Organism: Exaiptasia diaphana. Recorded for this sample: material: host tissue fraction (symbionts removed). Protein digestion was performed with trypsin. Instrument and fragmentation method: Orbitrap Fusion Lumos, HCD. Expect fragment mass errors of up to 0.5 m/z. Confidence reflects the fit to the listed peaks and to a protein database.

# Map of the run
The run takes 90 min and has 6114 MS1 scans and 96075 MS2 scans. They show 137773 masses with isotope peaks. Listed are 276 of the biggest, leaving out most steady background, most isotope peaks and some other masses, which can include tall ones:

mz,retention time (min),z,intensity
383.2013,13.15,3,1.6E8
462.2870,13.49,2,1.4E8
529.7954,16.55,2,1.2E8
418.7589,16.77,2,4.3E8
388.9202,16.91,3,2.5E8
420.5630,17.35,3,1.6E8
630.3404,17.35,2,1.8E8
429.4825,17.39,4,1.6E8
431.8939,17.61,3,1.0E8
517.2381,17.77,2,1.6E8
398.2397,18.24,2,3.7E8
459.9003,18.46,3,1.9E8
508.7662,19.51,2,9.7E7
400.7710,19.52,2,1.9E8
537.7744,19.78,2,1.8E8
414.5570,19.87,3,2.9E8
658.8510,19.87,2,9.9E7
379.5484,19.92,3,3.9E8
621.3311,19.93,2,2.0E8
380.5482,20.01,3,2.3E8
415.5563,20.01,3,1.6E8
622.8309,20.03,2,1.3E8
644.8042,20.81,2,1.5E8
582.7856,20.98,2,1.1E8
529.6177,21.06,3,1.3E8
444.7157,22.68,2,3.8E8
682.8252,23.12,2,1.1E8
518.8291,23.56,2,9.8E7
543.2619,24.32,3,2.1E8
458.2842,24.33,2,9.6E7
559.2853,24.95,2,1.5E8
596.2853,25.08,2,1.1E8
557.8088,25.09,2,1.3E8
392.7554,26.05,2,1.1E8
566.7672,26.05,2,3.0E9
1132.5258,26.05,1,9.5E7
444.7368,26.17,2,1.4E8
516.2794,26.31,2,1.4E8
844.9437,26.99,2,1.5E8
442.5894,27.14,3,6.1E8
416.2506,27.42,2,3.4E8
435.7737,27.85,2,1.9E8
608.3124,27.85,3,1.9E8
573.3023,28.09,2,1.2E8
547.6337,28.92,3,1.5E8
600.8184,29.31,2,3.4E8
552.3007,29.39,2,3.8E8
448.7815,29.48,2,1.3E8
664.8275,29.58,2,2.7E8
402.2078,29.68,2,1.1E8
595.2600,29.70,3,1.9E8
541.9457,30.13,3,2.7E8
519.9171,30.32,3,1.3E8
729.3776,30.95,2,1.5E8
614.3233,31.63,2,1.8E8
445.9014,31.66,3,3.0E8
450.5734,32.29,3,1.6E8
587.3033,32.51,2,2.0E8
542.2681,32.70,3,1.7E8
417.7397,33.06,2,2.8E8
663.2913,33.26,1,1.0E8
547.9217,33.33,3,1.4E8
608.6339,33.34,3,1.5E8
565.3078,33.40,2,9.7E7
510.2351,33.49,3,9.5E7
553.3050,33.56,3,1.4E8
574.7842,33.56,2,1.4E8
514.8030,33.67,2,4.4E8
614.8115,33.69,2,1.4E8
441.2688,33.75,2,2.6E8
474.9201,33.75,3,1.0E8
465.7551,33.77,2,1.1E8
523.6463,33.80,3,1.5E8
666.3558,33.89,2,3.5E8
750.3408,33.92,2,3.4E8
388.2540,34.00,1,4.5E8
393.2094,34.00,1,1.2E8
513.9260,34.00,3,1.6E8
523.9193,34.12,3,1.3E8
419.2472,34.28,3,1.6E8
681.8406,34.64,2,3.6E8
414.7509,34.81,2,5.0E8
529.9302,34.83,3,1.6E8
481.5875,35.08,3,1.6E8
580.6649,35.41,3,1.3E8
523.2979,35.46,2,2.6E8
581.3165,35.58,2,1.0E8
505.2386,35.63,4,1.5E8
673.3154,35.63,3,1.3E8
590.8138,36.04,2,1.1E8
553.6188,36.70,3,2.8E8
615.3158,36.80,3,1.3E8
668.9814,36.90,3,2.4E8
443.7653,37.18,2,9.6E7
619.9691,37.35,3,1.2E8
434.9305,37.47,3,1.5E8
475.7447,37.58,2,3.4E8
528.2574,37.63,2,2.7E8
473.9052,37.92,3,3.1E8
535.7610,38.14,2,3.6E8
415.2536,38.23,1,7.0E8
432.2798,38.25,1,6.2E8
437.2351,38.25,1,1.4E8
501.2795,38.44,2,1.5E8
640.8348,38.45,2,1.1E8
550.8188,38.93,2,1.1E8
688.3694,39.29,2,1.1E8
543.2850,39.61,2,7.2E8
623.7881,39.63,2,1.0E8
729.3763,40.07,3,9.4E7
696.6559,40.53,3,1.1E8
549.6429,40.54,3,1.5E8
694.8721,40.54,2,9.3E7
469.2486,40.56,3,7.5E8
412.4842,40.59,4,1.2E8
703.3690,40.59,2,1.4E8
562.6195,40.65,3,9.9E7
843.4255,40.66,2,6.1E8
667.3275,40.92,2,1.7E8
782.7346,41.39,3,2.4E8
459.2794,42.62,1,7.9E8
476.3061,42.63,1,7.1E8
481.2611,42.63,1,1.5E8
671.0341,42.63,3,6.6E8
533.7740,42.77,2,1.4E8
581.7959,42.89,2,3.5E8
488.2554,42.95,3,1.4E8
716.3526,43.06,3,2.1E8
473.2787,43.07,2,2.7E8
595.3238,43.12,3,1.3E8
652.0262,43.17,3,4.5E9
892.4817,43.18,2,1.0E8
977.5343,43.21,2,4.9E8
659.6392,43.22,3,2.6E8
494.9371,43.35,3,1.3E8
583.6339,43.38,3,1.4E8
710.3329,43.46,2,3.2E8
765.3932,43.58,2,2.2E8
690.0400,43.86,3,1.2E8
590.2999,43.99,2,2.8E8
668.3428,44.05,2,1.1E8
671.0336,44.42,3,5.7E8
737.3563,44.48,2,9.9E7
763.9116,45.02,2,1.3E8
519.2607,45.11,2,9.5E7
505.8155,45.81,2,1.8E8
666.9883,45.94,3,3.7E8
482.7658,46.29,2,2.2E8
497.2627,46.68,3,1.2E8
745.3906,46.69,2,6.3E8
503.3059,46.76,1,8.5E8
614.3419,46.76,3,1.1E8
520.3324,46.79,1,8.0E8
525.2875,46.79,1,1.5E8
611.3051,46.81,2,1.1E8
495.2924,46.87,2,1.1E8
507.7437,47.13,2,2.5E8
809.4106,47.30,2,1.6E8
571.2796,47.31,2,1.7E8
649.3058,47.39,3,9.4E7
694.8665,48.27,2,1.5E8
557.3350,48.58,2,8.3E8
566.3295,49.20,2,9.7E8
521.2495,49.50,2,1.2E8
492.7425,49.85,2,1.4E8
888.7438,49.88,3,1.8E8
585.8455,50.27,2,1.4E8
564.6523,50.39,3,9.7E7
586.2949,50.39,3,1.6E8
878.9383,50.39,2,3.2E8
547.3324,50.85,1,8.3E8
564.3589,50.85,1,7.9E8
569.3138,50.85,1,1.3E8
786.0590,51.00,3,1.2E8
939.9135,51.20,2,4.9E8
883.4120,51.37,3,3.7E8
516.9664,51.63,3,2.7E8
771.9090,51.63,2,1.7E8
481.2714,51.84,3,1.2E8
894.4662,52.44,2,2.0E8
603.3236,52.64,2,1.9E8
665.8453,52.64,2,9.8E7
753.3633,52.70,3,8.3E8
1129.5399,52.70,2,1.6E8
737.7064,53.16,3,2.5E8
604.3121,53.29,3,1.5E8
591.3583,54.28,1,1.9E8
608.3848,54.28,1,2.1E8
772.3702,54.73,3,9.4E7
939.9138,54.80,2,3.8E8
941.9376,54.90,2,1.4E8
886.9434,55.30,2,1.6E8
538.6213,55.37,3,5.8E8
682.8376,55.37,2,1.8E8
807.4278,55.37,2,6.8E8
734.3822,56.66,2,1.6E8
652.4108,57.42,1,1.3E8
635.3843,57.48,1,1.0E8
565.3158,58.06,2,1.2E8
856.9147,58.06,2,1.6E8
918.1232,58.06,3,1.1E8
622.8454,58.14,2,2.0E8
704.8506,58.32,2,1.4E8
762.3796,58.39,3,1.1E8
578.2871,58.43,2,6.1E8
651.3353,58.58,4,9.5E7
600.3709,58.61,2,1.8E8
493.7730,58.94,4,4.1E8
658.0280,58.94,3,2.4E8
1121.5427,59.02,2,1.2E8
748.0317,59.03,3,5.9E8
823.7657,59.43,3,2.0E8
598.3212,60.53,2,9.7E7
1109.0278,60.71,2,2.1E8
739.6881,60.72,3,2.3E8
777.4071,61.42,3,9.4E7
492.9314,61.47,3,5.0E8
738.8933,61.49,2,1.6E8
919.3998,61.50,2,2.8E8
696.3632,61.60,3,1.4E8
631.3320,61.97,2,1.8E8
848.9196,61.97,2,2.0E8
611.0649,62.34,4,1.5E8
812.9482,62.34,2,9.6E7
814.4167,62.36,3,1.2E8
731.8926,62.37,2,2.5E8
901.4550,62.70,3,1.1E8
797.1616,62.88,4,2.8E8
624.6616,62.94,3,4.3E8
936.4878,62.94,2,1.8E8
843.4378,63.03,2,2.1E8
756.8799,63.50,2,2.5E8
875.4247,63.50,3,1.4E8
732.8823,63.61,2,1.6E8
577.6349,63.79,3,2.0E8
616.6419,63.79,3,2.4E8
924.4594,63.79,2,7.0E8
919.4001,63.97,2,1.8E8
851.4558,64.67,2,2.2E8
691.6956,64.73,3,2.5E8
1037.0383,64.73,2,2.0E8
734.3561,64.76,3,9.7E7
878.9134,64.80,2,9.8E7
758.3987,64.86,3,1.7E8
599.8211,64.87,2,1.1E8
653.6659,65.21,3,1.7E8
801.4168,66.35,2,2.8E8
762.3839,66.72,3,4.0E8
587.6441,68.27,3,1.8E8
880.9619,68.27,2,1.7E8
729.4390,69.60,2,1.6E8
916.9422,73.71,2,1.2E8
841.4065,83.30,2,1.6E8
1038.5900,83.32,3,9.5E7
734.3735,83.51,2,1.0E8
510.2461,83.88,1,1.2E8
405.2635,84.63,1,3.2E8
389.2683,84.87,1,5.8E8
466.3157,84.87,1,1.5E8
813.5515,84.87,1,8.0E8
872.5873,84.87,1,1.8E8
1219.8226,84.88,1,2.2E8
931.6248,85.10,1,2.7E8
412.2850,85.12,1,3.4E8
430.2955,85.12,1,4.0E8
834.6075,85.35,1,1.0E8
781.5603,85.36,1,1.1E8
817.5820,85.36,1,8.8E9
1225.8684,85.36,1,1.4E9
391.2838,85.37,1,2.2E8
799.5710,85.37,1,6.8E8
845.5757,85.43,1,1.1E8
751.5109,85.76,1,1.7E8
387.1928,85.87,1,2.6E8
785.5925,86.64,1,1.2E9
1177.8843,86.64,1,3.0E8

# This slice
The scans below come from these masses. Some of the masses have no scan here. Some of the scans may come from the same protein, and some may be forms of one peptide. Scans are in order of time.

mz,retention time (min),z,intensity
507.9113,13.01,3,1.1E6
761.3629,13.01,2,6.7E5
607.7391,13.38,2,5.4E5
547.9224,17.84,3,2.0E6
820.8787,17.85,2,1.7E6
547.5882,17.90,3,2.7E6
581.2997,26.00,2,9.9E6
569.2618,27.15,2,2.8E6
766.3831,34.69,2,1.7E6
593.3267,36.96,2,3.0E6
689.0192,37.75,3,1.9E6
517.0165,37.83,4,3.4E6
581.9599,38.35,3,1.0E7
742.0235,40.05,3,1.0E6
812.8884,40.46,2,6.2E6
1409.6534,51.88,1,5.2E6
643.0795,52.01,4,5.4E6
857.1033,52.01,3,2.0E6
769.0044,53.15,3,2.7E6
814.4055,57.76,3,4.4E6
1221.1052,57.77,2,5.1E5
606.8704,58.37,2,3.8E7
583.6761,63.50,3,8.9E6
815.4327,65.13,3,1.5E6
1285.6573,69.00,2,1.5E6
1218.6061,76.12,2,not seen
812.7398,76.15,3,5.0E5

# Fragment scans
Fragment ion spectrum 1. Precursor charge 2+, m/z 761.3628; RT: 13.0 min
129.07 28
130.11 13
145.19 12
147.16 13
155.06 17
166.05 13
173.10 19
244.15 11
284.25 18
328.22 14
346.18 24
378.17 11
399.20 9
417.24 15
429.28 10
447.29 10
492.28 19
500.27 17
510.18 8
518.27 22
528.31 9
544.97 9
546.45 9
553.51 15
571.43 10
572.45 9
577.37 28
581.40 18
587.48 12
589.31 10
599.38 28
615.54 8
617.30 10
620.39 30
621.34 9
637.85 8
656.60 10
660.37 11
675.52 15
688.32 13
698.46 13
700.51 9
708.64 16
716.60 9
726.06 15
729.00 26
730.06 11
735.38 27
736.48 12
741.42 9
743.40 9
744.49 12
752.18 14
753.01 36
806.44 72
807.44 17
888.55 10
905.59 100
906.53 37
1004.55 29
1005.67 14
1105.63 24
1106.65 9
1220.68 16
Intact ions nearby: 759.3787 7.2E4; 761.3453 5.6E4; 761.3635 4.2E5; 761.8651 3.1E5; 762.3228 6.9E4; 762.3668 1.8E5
What each peak is: 129.07 [y1-H2O], 145.19 [a2], 147.16 [y1], 155.06 [b2-H2O], 173.10 [b2], 284.25 [b3-H2O], 378.17 [y3], 399.20 [b4-H2O], 417.24 [b4], 492.28 [y4], 500.27 [b5-H2O], 518.27 [b5], 553.51 [y10^2], 589.31 [a6], 599.38 [b6-H2O], 617.30 [b6], 620.39 [y5], 621.34 [y5 isotope], 675.52 [y12^2], 698.46 [b7-H2O], 726.06 [y13^2], 735.38 [y6], 736.48 [y6 isotope], 806.44 [y7], 807.44 [y7 isotope], 905.59 [y8], 906.53 [y8 isotope], 1004.55 [y9], 1005.67 [y9 isotope], 1105.63 [y10], 1106.65 [y10 isotope], 1220.68 [y11]
Matches:
1. ATEDTVVADKNC(+57.02)AK | 99%

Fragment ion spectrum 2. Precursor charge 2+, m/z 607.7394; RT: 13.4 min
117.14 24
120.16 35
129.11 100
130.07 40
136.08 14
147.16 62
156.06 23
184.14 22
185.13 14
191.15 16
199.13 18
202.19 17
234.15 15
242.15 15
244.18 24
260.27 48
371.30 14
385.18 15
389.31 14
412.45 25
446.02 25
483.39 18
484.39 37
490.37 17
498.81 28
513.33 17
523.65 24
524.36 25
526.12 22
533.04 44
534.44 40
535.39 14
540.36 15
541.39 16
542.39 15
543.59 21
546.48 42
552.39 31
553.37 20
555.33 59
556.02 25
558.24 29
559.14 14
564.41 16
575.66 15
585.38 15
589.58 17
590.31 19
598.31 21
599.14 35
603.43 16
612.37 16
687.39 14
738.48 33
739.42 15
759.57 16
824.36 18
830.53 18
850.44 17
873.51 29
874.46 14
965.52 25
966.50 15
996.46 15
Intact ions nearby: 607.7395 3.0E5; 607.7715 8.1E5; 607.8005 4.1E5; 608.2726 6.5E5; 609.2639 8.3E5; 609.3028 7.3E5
What each peak is: 129.11 [y1-H2O], 136.08 [Y immonium], 147.16 [y1], 191.15 [a2], 498.81 [y8^2], 534.44 [y9^2], 599.14 [prec-H2O^2], 687.39 [y5], 824.36 [y6], 996.46 [y8]
Matches:
1. FAGDHC(+57.02)C(+57.02)YGK | 40%
2. something unlisted | 60%

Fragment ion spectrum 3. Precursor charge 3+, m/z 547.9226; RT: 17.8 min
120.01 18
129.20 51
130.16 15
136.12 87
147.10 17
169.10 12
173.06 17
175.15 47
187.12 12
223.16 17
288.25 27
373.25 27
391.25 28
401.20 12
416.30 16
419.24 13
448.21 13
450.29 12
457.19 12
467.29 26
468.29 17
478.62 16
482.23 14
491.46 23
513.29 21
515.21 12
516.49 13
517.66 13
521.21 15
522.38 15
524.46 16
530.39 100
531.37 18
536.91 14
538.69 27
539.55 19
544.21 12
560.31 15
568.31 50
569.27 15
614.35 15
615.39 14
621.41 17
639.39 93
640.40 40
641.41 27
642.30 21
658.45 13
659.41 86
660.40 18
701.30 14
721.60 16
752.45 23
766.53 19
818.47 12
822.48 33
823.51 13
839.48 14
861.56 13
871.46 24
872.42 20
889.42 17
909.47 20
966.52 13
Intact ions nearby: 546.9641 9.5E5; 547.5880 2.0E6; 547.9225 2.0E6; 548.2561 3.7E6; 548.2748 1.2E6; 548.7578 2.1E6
What each peak is: 136.12 [Y immonium], 175.15 [y1], 373.25 [b7^2], 450.29 [y3-NH3], 467.29 [y3], 544.21 [b5], 568.31 [y4], 569.27 [y4 isotope], 639.39 [y5], 640.40 [y5 isotope], 752.45 [y6], 822.48 [y7-NH3], 823.51 [y7-NH3 isotope], 839.48 [y7], 889.42 [b9], 966.52 [y9-NH3]
Matches:
1. NKDDANSGSIATYER isolated at M+1 | 99%

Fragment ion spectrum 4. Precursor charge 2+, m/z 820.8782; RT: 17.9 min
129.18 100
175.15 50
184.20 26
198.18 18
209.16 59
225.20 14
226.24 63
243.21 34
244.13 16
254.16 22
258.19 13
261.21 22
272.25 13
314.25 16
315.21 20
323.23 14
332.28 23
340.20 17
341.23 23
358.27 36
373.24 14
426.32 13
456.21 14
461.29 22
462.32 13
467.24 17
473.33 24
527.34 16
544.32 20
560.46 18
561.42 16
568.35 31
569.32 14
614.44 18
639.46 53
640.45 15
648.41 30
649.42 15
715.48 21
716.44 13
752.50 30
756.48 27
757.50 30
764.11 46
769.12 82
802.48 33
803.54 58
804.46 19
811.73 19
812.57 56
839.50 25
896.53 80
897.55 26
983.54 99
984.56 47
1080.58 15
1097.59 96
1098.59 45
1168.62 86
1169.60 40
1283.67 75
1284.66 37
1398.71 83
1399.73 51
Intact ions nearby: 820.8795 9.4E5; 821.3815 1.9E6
What each peak is: 175.15 [y1], 225.20 [b2-H2O], 226.24 [b2-NH3], 243.21 [b2], 340.20 [b3-H2O], 341.23 [b3-NH3], 358.27 [b3], 373.24 [b7^2], 456.21 [b4-NH3], 467.24 [y3], 473.33 [b4], 527.34 [b5-NH3], 544.32 [b5], 568.35 [y4], 569.32 [y4 isotope], 639.46 [y5], 640.45 [y5 isotope], 752.50 [y6], 764.11 [y14^2], 802.48 [b8], 839.50 [y7], 896.53 [y8], 897.55 [y8 isotope], 983.54 [y9], 984.56 [y9 isotope], 1080.58 [y10-NH3], 1097.59 [y10], 1098.59 [y10 isotope], 1168.62 [y11], 1169.60 [y11 isotope], 1283.67 [y12], 1284.66 [y12 isotope], 1398.71 [y13], 1399.73 [y13 isotope]
Matches:
1. NKDDANSGSIATYER | 99%

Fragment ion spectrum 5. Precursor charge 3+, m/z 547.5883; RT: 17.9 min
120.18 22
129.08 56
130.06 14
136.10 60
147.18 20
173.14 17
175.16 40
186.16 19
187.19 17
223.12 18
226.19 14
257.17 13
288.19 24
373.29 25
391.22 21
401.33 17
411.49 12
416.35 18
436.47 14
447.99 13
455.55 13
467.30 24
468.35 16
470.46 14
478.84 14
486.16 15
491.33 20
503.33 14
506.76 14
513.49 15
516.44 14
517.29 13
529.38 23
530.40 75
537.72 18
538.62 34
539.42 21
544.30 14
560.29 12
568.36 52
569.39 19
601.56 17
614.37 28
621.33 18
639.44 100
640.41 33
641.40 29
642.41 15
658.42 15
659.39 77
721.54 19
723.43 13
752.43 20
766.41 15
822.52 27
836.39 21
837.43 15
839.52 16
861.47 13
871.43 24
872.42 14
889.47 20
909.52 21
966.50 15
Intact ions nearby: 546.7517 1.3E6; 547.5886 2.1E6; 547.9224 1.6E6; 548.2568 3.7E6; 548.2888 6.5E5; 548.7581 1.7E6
The same neutral mass as scan 4, at another charge and at about the same time. Shared peaks include that scan's b5, b7^2, y1, y3, y4, y5, y6 and y7.
What each peak is: 136.10 [Y immonium], 175.16 [y1], 226.19 [b2-NH3], 373.29 [b7^2], 467.30 [y3], 544.30 [b5], 568.36 [y4], 569.39 [y4 isotope], 621.33 [y5-H2O], 639.44 [y5], 640.41 [y5 isotope], 658.42 [b6], 752.43 [y6], 822.52 [y7-NH3], 839.52 [y7], 871.43 [b9-H2O], 872.42 [b9-H2O isotope], 889.47 [b9]
Matches:
1. NKDDANSGSIATYER | 99%

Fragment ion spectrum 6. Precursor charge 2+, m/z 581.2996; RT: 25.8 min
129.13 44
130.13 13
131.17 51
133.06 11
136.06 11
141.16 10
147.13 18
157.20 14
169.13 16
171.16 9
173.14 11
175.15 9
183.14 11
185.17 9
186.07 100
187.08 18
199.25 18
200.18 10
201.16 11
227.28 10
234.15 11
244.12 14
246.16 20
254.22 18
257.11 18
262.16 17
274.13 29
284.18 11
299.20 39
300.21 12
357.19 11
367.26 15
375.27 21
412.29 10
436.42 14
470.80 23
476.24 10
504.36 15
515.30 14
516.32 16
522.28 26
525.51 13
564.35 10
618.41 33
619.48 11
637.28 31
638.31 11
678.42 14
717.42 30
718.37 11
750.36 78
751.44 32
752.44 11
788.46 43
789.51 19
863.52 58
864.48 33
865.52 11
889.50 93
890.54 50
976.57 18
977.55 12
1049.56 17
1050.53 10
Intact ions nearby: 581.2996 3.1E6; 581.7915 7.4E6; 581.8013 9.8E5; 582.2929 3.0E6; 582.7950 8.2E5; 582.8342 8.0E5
What each peak is: 129.13 [y1-H2O], 147.13 [y1], 169.13 [b2-NH3], 186.07 [b2], 234.15 [y2], 299.20 [b3], 412.29 [b4], 522.28 [y4], 525.51 [b5], 637.28 [y5], 638.31 [y5 isotope], 750.36 [y6], 751.44 [y6 isotope], 863.52 [y7], 864.48 [y7 isotope], 976.57 [y8], 977.55 [y8 isotope]
Matches:
1. ANIILDC(+57.02)QSK | 99%

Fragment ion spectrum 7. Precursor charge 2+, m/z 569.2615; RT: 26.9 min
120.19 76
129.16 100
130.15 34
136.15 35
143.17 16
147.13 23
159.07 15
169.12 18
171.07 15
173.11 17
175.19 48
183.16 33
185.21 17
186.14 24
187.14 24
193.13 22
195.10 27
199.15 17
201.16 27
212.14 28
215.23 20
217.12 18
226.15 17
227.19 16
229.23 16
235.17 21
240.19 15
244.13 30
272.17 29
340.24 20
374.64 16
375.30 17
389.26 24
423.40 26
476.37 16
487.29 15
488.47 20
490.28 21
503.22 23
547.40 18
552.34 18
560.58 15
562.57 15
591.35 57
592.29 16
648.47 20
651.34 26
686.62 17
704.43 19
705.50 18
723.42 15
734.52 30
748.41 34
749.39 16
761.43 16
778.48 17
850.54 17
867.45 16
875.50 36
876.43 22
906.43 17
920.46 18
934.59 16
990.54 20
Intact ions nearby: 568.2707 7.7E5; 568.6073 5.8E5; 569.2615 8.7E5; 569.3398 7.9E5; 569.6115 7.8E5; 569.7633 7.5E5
What each peak is: 175.19 [y1], 235.17 [a2], 375.30 [y3], 490.28 [y4], 547.40 [b5], 560.58 [prec-H2O^2], 591.35 [y5], 592.29 [y5 isotope], 648.47 [b6], 704.43 [y6], 875.50 [y8], 876.43 [y8 isotope], 990.54 [y9]
Matches:
1. FDGNITDAER | 95%

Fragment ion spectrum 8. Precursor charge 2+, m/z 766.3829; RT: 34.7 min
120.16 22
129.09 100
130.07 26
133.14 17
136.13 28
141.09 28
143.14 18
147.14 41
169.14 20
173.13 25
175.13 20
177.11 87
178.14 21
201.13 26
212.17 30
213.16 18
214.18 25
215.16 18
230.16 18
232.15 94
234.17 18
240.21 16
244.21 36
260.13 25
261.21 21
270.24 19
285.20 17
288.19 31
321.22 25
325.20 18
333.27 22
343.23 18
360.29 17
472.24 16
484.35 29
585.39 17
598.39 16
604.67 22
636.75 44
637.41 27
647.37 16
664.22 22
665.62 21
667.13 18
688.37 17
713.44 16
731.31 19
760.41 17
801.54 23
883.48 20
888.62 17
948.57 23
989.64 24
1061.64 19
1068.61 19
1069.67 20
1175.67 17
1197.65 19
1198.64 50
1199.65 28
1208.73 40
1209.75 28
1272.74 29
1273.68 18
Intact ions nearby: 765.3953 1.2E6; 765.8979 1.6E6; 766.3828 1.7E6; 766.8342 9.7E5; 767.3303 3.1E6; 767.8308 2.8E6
What each peak is: 129.09 [y1-H2O], 133.14 [a1], 147.14 [y1], 232.15 [a2], 244.21 [y2], 260.13 [b2], 636.75 [y11^2], 688.37 [y6], 713.44 [b6-H2O], 731.31 [b6], 801.54 [y7], 948.57 [y8], 1061.64 [y9], 1175.67 [y10], 1272.74 [y11], 1273.68 [y11 isotope]
Matches:
1. C(+57.02)VPNLM(+15.99)LQQTSPK | 99%

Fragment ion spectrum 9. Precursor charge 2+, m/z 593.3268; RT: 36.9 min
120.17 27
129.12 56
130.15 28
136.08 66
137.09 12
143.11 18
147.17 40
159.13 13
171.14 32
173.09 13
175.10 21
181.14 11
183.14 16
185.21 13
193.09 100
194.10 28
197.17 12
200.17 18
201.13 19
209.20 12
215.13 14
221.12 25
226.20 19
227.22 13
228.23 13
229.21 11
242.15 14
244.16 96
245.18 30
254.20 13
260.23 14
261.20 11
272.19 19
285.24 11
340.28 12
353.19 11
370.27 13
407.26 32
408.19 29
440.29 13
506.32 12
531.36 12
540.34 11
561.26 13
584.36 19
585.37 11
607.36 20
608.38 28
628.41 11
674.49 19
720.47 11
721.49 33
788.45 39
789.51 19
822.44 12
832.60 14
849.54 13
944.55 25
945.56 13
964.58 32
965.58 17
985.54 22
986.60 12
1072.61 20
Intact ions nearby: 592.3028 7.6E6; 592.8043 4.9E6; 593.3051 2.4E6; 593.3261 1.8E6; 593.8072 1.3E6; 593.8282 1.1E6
What each peak is: 129.12 [y1-H2O], 143.11 [a2], 147.17 [y1], 171.14 [b2], 242.15 [b3], 260.23 [y2], 370.27 [a5], 584.36 [prec-H2O^2], 674.49 [y6], 788.45 [y7], 789.51 [y7 isotope], 944.55 [y9], 945.56 [y9 isotope], 1072.61 [y11]
Matches:
1. LGAGVNGIEDIK | 90%

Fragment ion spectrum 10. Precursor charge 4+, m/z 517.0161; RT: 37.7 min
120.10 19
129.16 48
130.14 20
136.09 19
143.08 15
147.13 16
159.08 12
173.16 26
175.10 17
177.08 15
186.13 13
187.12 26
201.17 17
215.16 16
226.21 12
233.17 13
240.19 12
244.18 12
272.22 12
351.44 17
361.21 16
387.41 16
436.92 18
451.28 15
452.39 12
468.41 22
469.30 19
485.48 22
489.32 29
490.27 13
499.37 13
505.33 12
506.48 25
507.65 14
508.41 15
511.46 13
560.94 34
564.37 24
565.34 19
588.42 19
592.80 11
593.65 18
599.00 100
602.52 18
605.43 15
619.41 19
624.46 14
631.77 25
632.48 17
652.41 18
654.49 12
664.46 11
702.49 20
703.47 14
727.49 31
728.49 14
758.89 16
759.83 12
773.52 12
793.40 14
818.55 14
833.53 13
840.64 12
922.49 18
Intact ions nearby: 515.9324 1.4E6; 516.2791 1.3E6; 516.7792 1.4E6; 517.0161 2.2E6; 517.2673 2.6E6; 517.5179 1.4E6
What each peak is: 136.09 [Y immonium], 173.16 [b2], 175.10 [y1], 244.18 [a3], 272.22 [b3], 361.21 [y3], 489.32 [y4], 560.94 [y14^3], 588.42 [y5], 599.00 [y15^3], 624.46 [y11^2], 702.49 [y6 or y12^2], 758.89 [y13^2], 773.52 [y7], 818.55 [b7], 840.64 [y14^2]
Matches:
1. DGVNYIRPYDVANVKGER | 99%

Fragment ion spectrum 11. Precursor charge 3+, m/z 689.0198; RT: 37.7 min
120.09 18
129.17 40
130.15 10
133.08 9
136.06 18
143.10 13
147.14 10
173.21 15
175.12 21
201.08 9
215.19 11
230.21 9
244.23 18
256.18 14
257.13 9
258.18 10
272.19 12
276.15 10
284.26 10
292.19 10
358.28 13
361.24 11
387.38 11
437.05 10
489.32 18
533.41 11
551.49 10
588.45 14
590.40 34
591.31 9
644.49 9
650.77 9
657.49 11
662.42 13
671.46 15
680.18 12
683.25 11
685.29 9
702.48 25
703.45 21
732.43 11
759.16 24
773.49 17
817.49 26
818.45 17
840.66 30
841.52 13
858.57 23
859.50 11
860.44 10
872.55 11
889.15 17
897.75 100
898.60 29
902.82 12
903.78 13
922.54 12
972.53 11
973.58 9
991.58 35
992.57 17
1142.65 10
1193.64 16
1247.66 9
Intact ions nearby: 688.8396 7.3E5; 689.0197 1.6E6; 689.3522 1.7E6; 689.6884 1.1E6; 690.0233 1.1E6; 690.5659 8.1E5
The same neutral mass as scan 10, in a different charge state and at about the same time. Shared peaks include that scan's b3, y1, y3, y4, y5, y7, y13^2 and y14^2.
What each peak is: 136.06 [Y immonium], 173.21 [b2], 175.12 [y1], 244.23 [a3], 272.19 [b3], 358.28 [a4], 361.24 [y3], 387.38 [y7^2], 437.05 [y8^2], 489.32 [y4], 588.45 [y5], 662.42 [b6], 683.25 [prec-H2O^3], 702.48 [y6], 759.16 [y13^2], 773.49 [y7], 840.66 [y14^2], 872.55 [y8], 897.75 [y15^2], 1193.64 [b10], 1247.66 [y11]
Matches:
1. DGVNYIRPYDVANVKGER | 99%

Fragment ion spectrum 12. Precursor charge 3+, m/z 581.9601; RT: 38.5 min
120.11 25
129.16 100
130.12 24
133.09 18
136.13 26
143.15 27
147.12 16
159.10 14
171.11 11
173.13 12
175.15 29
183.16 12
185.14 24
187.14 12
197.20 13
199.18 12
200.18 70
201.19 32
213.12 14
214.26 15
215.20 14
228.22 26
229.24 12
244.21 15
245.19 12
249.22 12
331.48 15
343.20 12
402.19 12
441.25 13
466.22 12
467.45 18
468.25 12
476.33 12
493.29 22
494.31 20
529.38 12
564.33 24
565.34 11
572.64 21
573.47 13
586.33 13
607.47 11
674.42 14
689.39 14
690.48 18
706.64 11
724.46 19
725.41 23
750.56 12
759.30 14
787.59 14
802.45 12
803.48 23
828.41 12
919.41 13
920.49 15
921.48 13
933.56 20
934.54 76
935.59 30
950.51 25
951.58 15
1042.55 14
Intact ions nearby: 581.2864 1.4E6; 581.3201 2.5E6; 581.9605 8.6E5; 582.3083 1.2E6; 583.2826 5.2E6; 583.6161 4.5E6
What each peak is: none made
Matches: no reliable match

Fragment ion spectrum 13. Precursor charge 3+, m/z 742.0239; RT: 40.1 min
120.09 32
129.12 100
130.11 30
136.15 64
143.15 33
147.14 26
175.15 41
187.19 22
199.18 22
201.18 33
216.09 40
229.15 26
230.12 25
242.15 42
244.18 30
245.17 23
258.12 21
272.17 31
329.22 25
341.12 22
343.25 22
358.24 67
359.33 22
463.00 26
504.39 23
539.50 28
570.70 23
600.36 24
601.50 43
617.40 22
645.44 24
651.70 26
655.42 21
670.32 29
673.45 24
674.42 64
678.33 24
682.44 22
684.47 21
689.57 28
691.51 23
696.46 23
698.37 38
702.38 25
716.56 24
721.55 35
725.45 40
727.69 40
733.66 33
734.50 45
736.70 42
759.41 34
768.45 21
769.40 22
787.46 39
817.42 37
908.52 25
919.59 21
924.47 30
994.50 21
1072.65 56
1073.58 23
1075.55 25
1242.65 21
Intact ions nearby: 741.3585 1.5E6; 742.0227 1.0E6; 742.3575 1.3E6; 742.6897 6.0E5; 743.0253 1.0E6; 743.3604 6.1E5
What each peak is: 136.15 [Y immonium], 175.15 [y1], 201.18 [a2], 229.15 [b2], 329.22 [a3], 504.39 [y4], 601.50 [y5], 655.42 [b6 or y12^2], 684.47 [y6-H2O], 702.38 [y6], 733.66 [b13^2], 759.41 [y7], 768.45 [b7], 1075.55 [y10]
Matches:
1. DLKPSNIM(+15.99)YADNSGTPESLR | 98%

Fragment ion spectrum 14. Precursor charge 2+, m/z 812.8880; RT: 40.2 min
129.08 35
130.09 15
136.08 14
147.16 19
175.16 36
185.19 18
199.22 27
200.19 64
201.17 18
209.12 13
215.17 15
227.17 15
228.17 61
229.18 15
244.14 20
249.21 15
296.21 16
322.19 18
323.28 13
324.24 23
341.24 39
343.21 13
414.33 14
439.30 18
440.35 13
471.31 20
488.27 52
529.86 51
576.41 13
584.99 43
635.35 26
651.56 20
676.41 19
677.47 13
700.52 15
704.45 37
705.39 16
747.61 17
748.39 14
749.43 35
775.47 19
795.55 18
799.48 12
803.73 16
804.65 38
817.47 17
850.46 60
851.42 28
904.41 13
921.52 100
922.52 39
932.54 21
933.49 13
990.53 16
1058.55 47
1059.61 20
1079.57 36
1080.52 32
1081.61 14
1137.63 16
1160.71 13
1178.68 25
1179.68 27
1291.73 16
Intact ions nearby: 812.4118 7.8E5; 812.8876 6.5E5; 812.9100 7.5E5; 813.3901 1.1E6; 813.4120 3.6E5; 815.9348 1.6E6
What each peak is: 175.16 [y1], 296.21 [a3], 324.24 [b3], 439.30 [b4], 471.31 [y4-NH3], 488.27 [y4], 529.86 [y9^2], 635.35 [y5], 651.56 [y11^2], 676.41 [a6], 704.45 [b6], 705.39 [b6 isotope], 749.43 [y6], 775.47 [b7], 850.46 [y7], 851.42 [y7 isotope], 921.52 [y8], 922.52 [y8 isotope], 990.53 [b9], 1058.55 [y9], 1059.61 [y9 isotope], 1137.63 [b10]
Matches:
1. (-17.03)-QLVDQHATNFPSER | 99%

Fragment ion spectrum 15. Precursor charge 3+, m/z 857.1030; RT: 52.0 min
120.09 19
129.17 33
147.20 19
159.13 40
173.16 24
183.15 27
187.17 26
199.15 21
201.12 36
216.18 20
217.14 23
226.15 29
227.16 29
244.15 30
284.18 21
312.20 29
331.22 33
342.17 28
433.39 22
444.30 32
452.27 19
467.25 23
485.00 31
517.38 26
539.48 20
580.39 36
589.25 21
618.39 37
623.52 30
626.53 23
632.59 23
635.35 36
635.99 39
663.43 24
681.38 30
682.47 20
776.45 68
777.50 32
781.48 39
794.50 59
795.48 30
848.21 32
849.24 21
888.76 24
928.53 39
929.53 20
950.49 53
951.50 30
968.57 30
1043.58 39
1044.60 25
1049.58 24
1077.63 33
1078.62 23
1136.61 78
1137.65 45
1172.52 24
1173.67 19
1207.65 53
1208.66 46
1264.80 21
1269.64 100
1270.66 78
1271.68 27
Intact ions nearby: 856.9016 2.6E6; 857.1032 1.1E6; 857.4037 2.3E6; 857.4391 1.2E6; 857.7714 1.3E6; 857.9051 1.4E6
What each peak is: 129.17 [y1-H2O], 147.20 [y1], 199.15 [b2-H2O], 217.14 [b2], 312.20 [b3-H2O], 433.39 [y4], 467.25 [b4], 517.38 [y16^3], 539.48 [b10^2], 580.39 [b5], 623.52 [b12-H2O^2], 632.59 [b12^2], 663.43 [b6-H2O], 681.38 [b6], 776.45 [b7-H2O], 777.50 [b7-H2O isotope], 794.50 [b7], 795.48 [b7 isotope], 888.76 [y18^2], 950.49 [y9], 951.50 [y9 isotope], 1049.58 [y10], 1077.63 [b10], 1078.62 [b10 isotope], 1136.61 [y11], 1137.65 [y11 isotope], 1207.65 [y12], 1208.66 [y12 isotope]
Matches:
1. SELHITIPEGVSVASVDDATDASKK | 99%

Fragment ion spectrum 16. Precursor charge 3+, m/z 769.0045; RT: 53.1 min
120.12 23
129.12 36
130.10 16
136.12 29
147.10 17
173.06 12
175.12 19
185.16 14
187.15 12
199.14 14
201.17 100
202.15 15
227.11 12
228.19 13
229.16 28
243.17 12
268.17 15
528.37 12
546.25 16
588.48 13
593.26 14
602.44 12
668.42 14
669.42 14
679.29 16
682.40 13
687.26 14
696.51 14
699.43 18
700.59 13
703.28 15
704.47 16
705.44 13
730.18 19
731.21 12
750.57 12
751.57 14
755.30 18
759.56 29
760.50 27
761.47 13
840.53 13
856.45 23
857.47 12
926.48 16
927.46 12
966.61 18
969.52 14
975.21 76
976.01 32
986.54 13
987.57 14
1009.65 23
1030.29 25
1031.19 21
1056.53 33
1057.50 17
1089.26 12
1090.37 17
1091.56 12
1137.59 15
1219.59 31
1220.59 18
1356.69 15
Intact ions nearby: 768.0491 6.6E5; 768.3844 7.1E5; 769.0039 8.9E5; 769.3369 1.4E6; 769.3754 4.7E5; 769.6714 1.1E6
What each peak is: 120.12 [F immonium], 136.12 [Y immonium], 175.12 [y1], 201.17 [a2], 229.16 [b2], 668.42 [y5], 751.57 [y12-H2O^2], 755.30 [y6], 856.45 [y7], 857.47 [y7 isotope], 926.48 [y15^2], 969.52 [y8], 975.21 [y16^2], 1056.53 [y9], 1057.50 [y9 isotope], 1219.59 [y10], 1220.59 [y10 isotope], 1356.69 [y11]
Matches:
1. DIQPTC(+57.02)AYHYSLTSFC(+57.02)EGR | 99%

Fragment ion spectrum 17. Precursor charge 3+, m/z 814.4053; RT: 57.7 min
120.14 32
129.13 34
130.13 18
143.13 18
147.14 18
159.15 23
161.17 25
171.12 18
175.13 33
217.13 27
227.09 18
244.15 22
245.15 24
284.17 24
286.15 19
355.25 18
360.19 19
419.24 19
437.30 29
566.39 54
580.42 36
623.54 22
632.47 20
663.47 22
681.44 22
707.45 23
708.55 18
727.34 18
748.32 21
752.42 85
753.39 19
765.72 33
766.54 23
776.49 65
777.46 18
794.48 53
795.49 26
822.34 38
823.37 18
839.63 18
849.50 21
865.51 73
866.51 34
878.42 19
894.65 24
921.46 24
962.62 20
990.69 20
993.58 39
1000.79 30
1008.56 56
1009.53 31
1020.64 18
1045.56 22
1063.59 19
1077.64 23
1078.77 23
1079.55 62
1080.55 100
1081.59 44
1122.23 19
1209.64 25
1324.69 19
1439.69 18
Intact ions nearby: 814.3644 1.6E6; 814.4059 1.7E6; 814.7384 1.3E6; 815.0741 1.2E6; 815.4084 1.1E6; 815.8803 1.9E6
Compared with scan 15, this peptide measures about 128.09 Da lighter. Recurring here: that scan's b2, b5, b6, b7, b10, b12^2 and y1. Shifted by that mass: scan 15's y9 to 822.34 (y8 here), y10 to 921.46 (y9 here), y11 to 1008.56 (y10 here), y12 to 1079.55 (y11 here).
What each peak is: 129.13 [y1-H2O], 147.14 [y1], 217.13 [b2], 580.42 [b5], 623.54 [b12-H2O^2], 632.47 [b12^2], 663.47 [b6-H2O], 681.44 [b6], 707.45 [y7], 794.48 [b7], 795.49 [b7 isotope], 822.34 [y8], 823.37 [y8 isotope], 921.46 [y9], 1008.56 [y10], 1009.53 [y10 isotope], 1020.64 [b9], 1077.64 [b10], 1079.55 [y11]
Matches:
1. SELHITIPEGVSVASVDDATDASK | 99%

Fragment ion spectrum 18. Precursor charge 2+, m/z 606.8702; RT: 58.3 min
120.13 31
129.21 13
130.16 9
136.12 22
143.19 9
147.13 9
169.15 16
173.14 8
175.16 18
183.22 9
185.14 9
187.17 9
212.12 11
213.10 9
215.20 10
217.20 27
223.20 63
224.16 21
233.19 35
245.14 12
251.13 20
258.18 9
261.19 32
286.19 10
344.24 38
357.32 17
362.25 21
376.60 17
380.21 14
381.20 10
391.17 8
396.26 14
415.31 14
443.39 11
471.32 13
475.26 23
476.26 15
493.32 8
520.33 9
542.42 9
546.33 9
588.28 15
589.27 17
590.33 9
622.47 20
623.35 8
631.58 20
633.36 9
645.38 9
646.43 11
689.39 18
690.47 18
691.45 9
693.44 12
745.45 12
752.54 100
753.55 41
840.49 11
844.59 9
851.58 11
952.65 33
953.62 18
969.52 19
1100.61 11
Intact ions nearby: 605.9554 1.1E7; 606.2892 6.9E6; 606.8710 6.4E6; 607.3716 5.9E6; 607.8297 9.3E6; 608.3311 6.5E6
What each peak is: 120.13 [F immonium], 129.21 [y1-H2O], 147.13 [y1], 233.19 [a2], 261.19 [b2], 344.24 [b3-H2O], 357.32 [y3], 362.25 [b3], 443.39 [b4-H2O], 471.32 [y4], 542.42 [y5], 752.54 [y7], 753.55 [y7 isotope], 851.58 [y8], 952.65 [y9]
Matches:
1. IFTVPIANPLK | 99%

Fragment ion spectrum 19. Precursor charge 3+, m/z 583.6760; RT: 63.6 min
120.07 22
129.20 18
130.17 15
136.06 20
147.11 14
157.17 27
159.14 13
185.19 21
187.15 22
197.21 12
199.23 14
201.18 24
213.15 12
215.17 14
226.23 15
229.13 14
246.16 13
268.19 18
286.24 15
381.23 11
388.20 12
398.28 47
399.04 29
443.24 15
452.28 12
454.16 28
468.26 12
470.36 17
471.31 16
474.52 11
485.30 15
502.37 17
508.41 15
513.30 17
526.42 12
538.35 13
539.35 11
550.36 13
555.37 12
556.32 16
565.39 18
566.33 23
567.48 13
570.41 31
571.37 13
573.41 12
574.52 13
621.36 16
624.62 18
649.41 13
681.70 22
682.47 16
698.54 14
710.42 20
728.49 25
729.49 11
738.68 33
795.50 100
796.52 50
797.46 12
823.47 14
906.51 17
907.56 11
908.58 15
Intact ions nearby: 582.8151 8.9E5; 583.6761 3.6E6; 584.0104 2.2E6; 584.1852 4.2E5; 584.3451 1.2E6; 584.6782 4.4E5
What each peak is: 147.11 [y1], 157.17 [a2], 185.19 [b2], 246.16 [y2], 268.19 [b3-H2O], 286.24 [b3], 398.28 [y8^2 or y4-H2O], 470.36 [b5], 513.30 [y5], 526.42 [b10^2], 570.41 [y6], 571.37 [y6 isotope], 698.54 [y7], 710.42 [b7-H2O], 728.49 [b7], 729.49 [b7 isotope], 795.50 [y8], 796.52 [y8 isotope], 823.47 [b8-H2O], 908.58 [y9]
Matches:
1. ALTLAEEILPQGPVAVK | 99%

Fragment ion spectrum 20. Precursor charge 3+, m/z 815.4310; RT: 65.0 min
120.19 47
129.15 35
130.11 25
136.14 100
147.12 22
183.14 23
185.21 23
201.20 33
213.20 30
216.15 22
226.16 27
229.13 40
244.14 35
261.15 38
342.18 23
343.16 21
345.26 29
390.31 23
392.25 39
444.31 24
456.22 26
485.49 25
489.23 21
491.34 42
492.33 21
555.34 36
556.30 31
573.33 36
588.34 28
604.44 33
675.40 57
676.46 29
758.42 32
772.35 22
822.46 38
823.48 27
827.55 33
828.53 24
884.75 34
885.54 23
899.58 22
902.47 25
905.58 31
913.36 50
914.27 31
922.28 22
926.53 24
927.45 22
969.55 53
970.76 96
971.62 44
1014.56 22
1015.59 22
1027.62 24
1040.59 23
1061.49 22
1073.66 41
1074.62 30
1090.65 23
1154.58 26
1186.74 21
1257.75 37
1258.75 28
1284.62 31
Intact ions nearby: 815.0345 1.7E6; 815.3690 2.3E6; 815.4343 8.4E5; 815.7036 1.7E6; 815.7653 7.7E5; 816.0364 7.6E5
What each peak is: 120.19 [F immonium], 129.15 [y1-H2O], 136.14 [Y immonium], 147.12 [y1], 201.20 [a2], 229.13 [b2], 392.25 [b3], 444.31 [y4], 827.55 [y7], 884.75 [y16^2], 902.47 [b8], 913.36 [y17^2], 926.53 [y8], 970.76 [y18^2], 1014.56 [b9-NH3], 1040.59 [b19-H2O^2], 1073.66 [y9], 1074.62 [y9 isotope], 1186.74 [y10], 1257.75 [y11], 1258.75 [y11 isotope]
Matches:
1. LDYLDGPQEGVALFVINRPEAK | 99%

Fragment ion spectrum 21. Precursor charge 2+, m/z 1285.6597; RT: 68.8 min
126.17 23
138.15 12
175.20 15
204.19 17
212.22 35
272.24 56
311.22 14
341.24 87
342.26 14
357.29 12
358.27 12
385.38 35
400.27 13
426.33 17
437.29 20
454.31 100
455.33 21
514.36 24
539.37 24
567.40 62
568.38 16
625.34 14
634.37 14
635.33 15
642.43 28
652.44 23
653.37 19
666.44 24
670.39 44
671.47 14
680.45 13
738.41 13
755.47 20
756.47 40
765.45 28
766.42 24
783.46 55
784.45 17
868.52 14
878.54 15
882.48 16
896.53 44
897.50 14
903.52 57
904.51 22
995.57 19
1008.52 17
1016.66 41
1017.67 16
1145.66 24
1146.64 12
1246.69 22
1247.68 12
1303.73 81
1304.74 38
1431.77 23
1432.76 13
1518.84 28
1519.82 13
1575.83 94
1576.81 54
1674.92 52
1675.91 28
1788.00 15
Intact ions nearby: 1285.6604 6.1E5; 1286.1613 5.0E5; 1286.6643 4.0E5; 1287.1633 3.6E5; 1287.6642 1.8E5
What each peak is: 175.20 [y1], 272.24 [y2], 385.38 [y3], 514.36 [y4], 625.34 [y5-NH3], 642.43 [y5], 652.44 [b6-H2O or y11^2], 670.39 [b6], 671.47 [b6 isotope], 738.41 [y6-H2O], 755.47 [a7], 756.47 [y6], 765.45 [b7-H2O], 783.46 [b7], 784.45 [b7 isotope], 868.52 [a8], 878.54 [b8-H2O], 896.53 [b8], 897.50 [b8 isotope], 903.52 [y7], 904.51 [y7 isotope], 995.57 [b9], 1016.66 [y8], 1017.67 [y8 isotope], 1145.66 [y9], 1146.64 [y9 isotope], 1246.69 [y10], 1247.68 [y10 isotope], 1303.73 [y11], 1304.74 [y11 isotope], 1431.77 [y12], 1432.76 [y12 isotope], 1518.84 [y13], 1519.82 [y13 isotope], 1575.83 [y14], 1576.81 [y14 isotope], 1674.92 [y15], 1675.91 [y15 isotope], 1788.00 [y16]
Matches:
1. TDLPNELIVGSQGTEIFNQELPR | 99%

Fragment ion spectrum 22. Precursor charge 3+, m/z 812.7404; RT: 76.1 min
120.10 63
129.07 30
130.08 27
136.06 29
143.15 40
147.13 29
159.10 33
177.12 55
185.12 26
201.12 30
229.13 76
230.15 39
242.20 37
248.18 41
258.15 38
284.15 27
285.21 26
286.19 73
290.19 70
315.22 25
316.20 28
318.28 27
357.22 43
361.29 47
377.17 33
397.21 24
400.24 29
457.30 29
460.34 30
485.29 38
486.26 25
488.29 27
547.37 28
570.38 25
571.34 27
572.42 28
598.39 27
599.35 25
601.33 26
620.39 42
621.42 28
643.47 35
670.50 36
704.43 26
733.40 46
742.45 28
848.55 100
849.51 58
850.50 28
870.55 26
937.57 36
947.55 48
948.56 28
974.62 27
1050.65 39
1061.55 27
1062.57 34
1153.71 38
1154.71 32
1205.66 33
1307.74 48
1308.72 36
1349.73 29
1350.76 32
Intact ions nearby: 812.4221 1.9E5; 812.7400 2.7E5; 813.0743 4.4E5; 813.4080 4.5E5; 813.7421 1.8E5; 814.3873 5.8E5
What each peak is: 120.10 [F immonium], 129.07 [y1-H2O], 147.13 [y1], 248.18 [y2], 258.15 [a3], 286.19 [b3], 357.22 [b4], 361.29 [y3], 400.24 [a5], 457.30 [a6], 460.34 [y4], 485.29 [b6], 570.38 [a7], 598.39 [b7], 620.39 [y5], 733.40 [y6], 848.55 [y7], 849.51 [y7 isotope], 947.55 [y8], 948.56 [y8 isotope], 974.62 [b10], 1061.55 [y9], 1205.66 [y11], 1349.73 [y13]
Matches:
1. DGIAAGIFNDLGSGSNVDLC(+57.02)VITK | 99%

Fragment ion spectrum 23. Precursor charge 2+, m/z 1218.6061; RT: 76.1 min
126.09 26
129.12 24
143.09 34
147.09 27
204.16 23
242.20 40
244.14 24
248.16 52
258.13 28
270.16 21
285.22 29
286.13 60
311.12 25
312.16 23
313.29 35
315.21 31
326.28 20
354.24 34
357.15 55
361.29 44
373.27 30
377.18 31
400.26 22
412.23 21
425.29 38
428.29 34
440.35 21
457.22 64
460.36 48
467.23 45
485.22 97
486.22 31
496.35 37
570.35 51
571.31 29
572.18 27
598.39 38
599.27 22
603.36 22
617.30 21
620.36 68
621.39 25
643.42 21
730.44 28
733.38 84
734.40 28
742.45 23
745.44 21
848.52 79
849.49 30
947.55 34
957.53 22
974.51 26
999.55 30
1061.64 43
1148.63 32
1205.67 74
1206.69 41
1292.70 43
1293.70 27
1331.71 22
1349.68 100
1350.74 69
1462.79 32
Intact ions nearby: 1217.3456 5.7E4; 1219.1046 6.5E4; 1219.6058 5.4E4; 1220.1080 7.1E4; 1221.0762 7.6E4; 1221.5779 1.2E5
The same neutral mass as scan 22, in a different charge state and at about the same time. Shared peaks include scan 22's y4, y5, y6, y7, y8, y9, y11 and y13.
What each peak is: 129.12 [y1-H2O], 147.09 [y1], 248.16 [y2], 258.13 [a3], 286.13 [b3], 357.15 [b4], 361.29 [y3], 400.26 [a5], 428.29 [b5], 457.22 [a6], 460.36 [y4], 467.23 [b6-H2O], 485.22 [b6], 486.22 [b6 isotope], 570.35 [a7], 598.39 [b7], 603.36 [y5-NH3], 620.36 [y5], 621.39 [y5 isotope], 733.38 [y6], 734.40 [y6 isotope], 745.44 [b8], 848.52 [y7], 849.49 [y7 isotope], 947.55 [y8], 957.53 [b10-NH3], 974.51 [b10], 1061.64 [y9], 1148.63 [y10], 1205.67 [y11], 1206.69 [y11 isotope], 1292.70 [y12], 1293.70 [y12 isotope], 1331.71 [y13-H2O], 1349.68 [y13], 1350.74 [y13 isotope], 1462.79 [y14]
Matches:
1. DGIAAGIFNDLGSGSNVDLC(+57.02)VITK | 99%

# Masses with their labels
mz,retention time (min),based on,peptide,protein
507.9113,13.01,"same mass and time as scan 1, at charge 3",ATEDTVVADKNC(+57.02)AK,Proteasome subunit beta (A0A913XIX8)
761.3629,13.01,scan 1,ATEDTVVADKNC(+57.02)AK,Proteasome subunit beta (A0A913XIX8)
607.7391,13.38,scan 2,FAGDHC(+57.02)C(+57.02)YGK (only a guess),"Protein SSUH2 homolog (A0A913YNM9), if the peptide is right"
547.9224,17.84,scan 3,NKDDANSGSIATYER isolated at M+1,Integrin alpha-2 domain-containing protein (A0A913YL86)
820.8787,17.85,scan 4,NKDDANSGSIATYER,Integrin alpha-2 domain-containing protein (A0A913YL86)
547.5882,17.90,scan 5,NKDDANSGSIATYER,Integrin alpha-2 domain-containing protein (A0A913YL86)
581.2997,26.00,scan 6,ANIILDC(+57.02)QSK,Integrin alpha-2 domain-containing protein (A0A913YL86)
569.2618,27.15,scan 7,FDGNITDAER,Integrin alpha-2 domain-containing protein (A0A913YL86)
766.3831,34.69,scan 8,C(+57.02)VPNLM(+15.99)LQQTSPK,Integrin alpha-2 domain-containing protein (A0A913YL86)
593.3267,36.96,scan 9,LGAGVNGIEDIK,Ribosomal protein S6 kinase (A0A913WXJ0)
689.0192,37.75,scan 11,DGVNYIRPYDVANVKGER,Proteasome subunit beta (A0A913XIX8)
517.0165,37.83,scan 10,DGVNYIRPYDVANVKGER,Proteasome subunit beta (A0A913XIX8)
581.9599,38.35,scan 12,unlabelled,-
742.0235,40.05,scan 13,DLKPSNIM(+15.99)YADNSGTPESLR,Ribosomal protein S6 kinase (A0A913WXJ0)
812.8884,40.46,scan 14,(-17.03)-QLVDQHATNFPSER,Protein SSUH2 homolog (A0A913YNM9)
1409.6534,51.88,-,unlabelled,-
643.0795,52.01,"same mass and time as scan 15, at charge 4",SELHITIPEGVSVASVDDATDASKK,Integrin alpha-2 domain-containing protein (A0A913YL86)
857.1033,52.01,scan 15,SELHITIPEGVSVASVDDATDASKK,Integrin alpha-2 domain-containing protein (A0A913YL86)
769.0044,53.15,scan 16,DIQPTC(+57.02)AYHYSLTSFC(+57.02)EGR,Protein SSUH2 homolog (A0A913YNM9)
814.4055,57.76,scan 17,SELHITIPEGVSVASVDDATDASK,Integrin alpha-2 domain-containing protein (A0A913YL86)
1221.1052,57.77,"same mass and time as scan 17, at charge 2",SELHITIPEGVSVASVDDATDASK,Integrin alpha-2 domain-containing protein (A0A913YL86)
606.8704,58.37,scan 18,IFTVPIANPLK,Integrin alpha-2 domain-containing protein (A0A913YL86)
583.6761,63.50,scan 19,ALTLAEEILPQGPVAVK,Uncharacterized protein (A0A913X2Q1)
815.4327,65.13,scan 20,LDYLDGPQEGVALFVINRPEAK,Uncharacterized protein (A0A913X2Q1)
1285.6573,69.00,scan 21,TDLPNELIVGSQGTEIFNQELPR,Protein SSUH2 homolog (A0A913YNM9)
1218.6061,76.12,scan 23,DGIAAGIFNDLGSGSNVDLC(+57.02)VITK,Proteasome subunit beta (A0A913XIX8)
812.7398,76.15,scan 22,DGIAAGIFNDLGSGSNVDLC(+57.02)VITK,Proteasome subunit beta (A0A913XIX8)

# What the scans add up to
- Scans 1, 10, 11, 22 and 23: 3 peptides of Proteasome subunit beta (A0A913XIX8). These scans cover residues 62-75 and 199-240 of its 279 residues.
- Scans 3, 4, 5, 6, 7, 8, 15, 17 and 18: 7 peptides of Integrin alpha-2 domain-containing protein (A0A913YL86). These scans cover residues 78-92, 530-542, 567-591, 612-622, 831-840 and 961-970 of its 986 residues.
- Scans 9 and 13: 2 peptides of Ribosomal protein S6 kinase (A0A913WXJ0). These scans cover residues 302-313 and 537-556 of its 737 residues.
- Scans 14, 16 and 21: 3 peptides of Protein SSUH2 homolog (A0A913YNM9). These scans cover residues 218-236, 387-409 and 427-440 of its 492 residues. Scan 2 may belong here too.
- Scans 19 and 20: 2 peptides of Uncharacterized protein (A0A913X2Q1). These scans cover residues 49-70 and 241-257 of its 309 residues.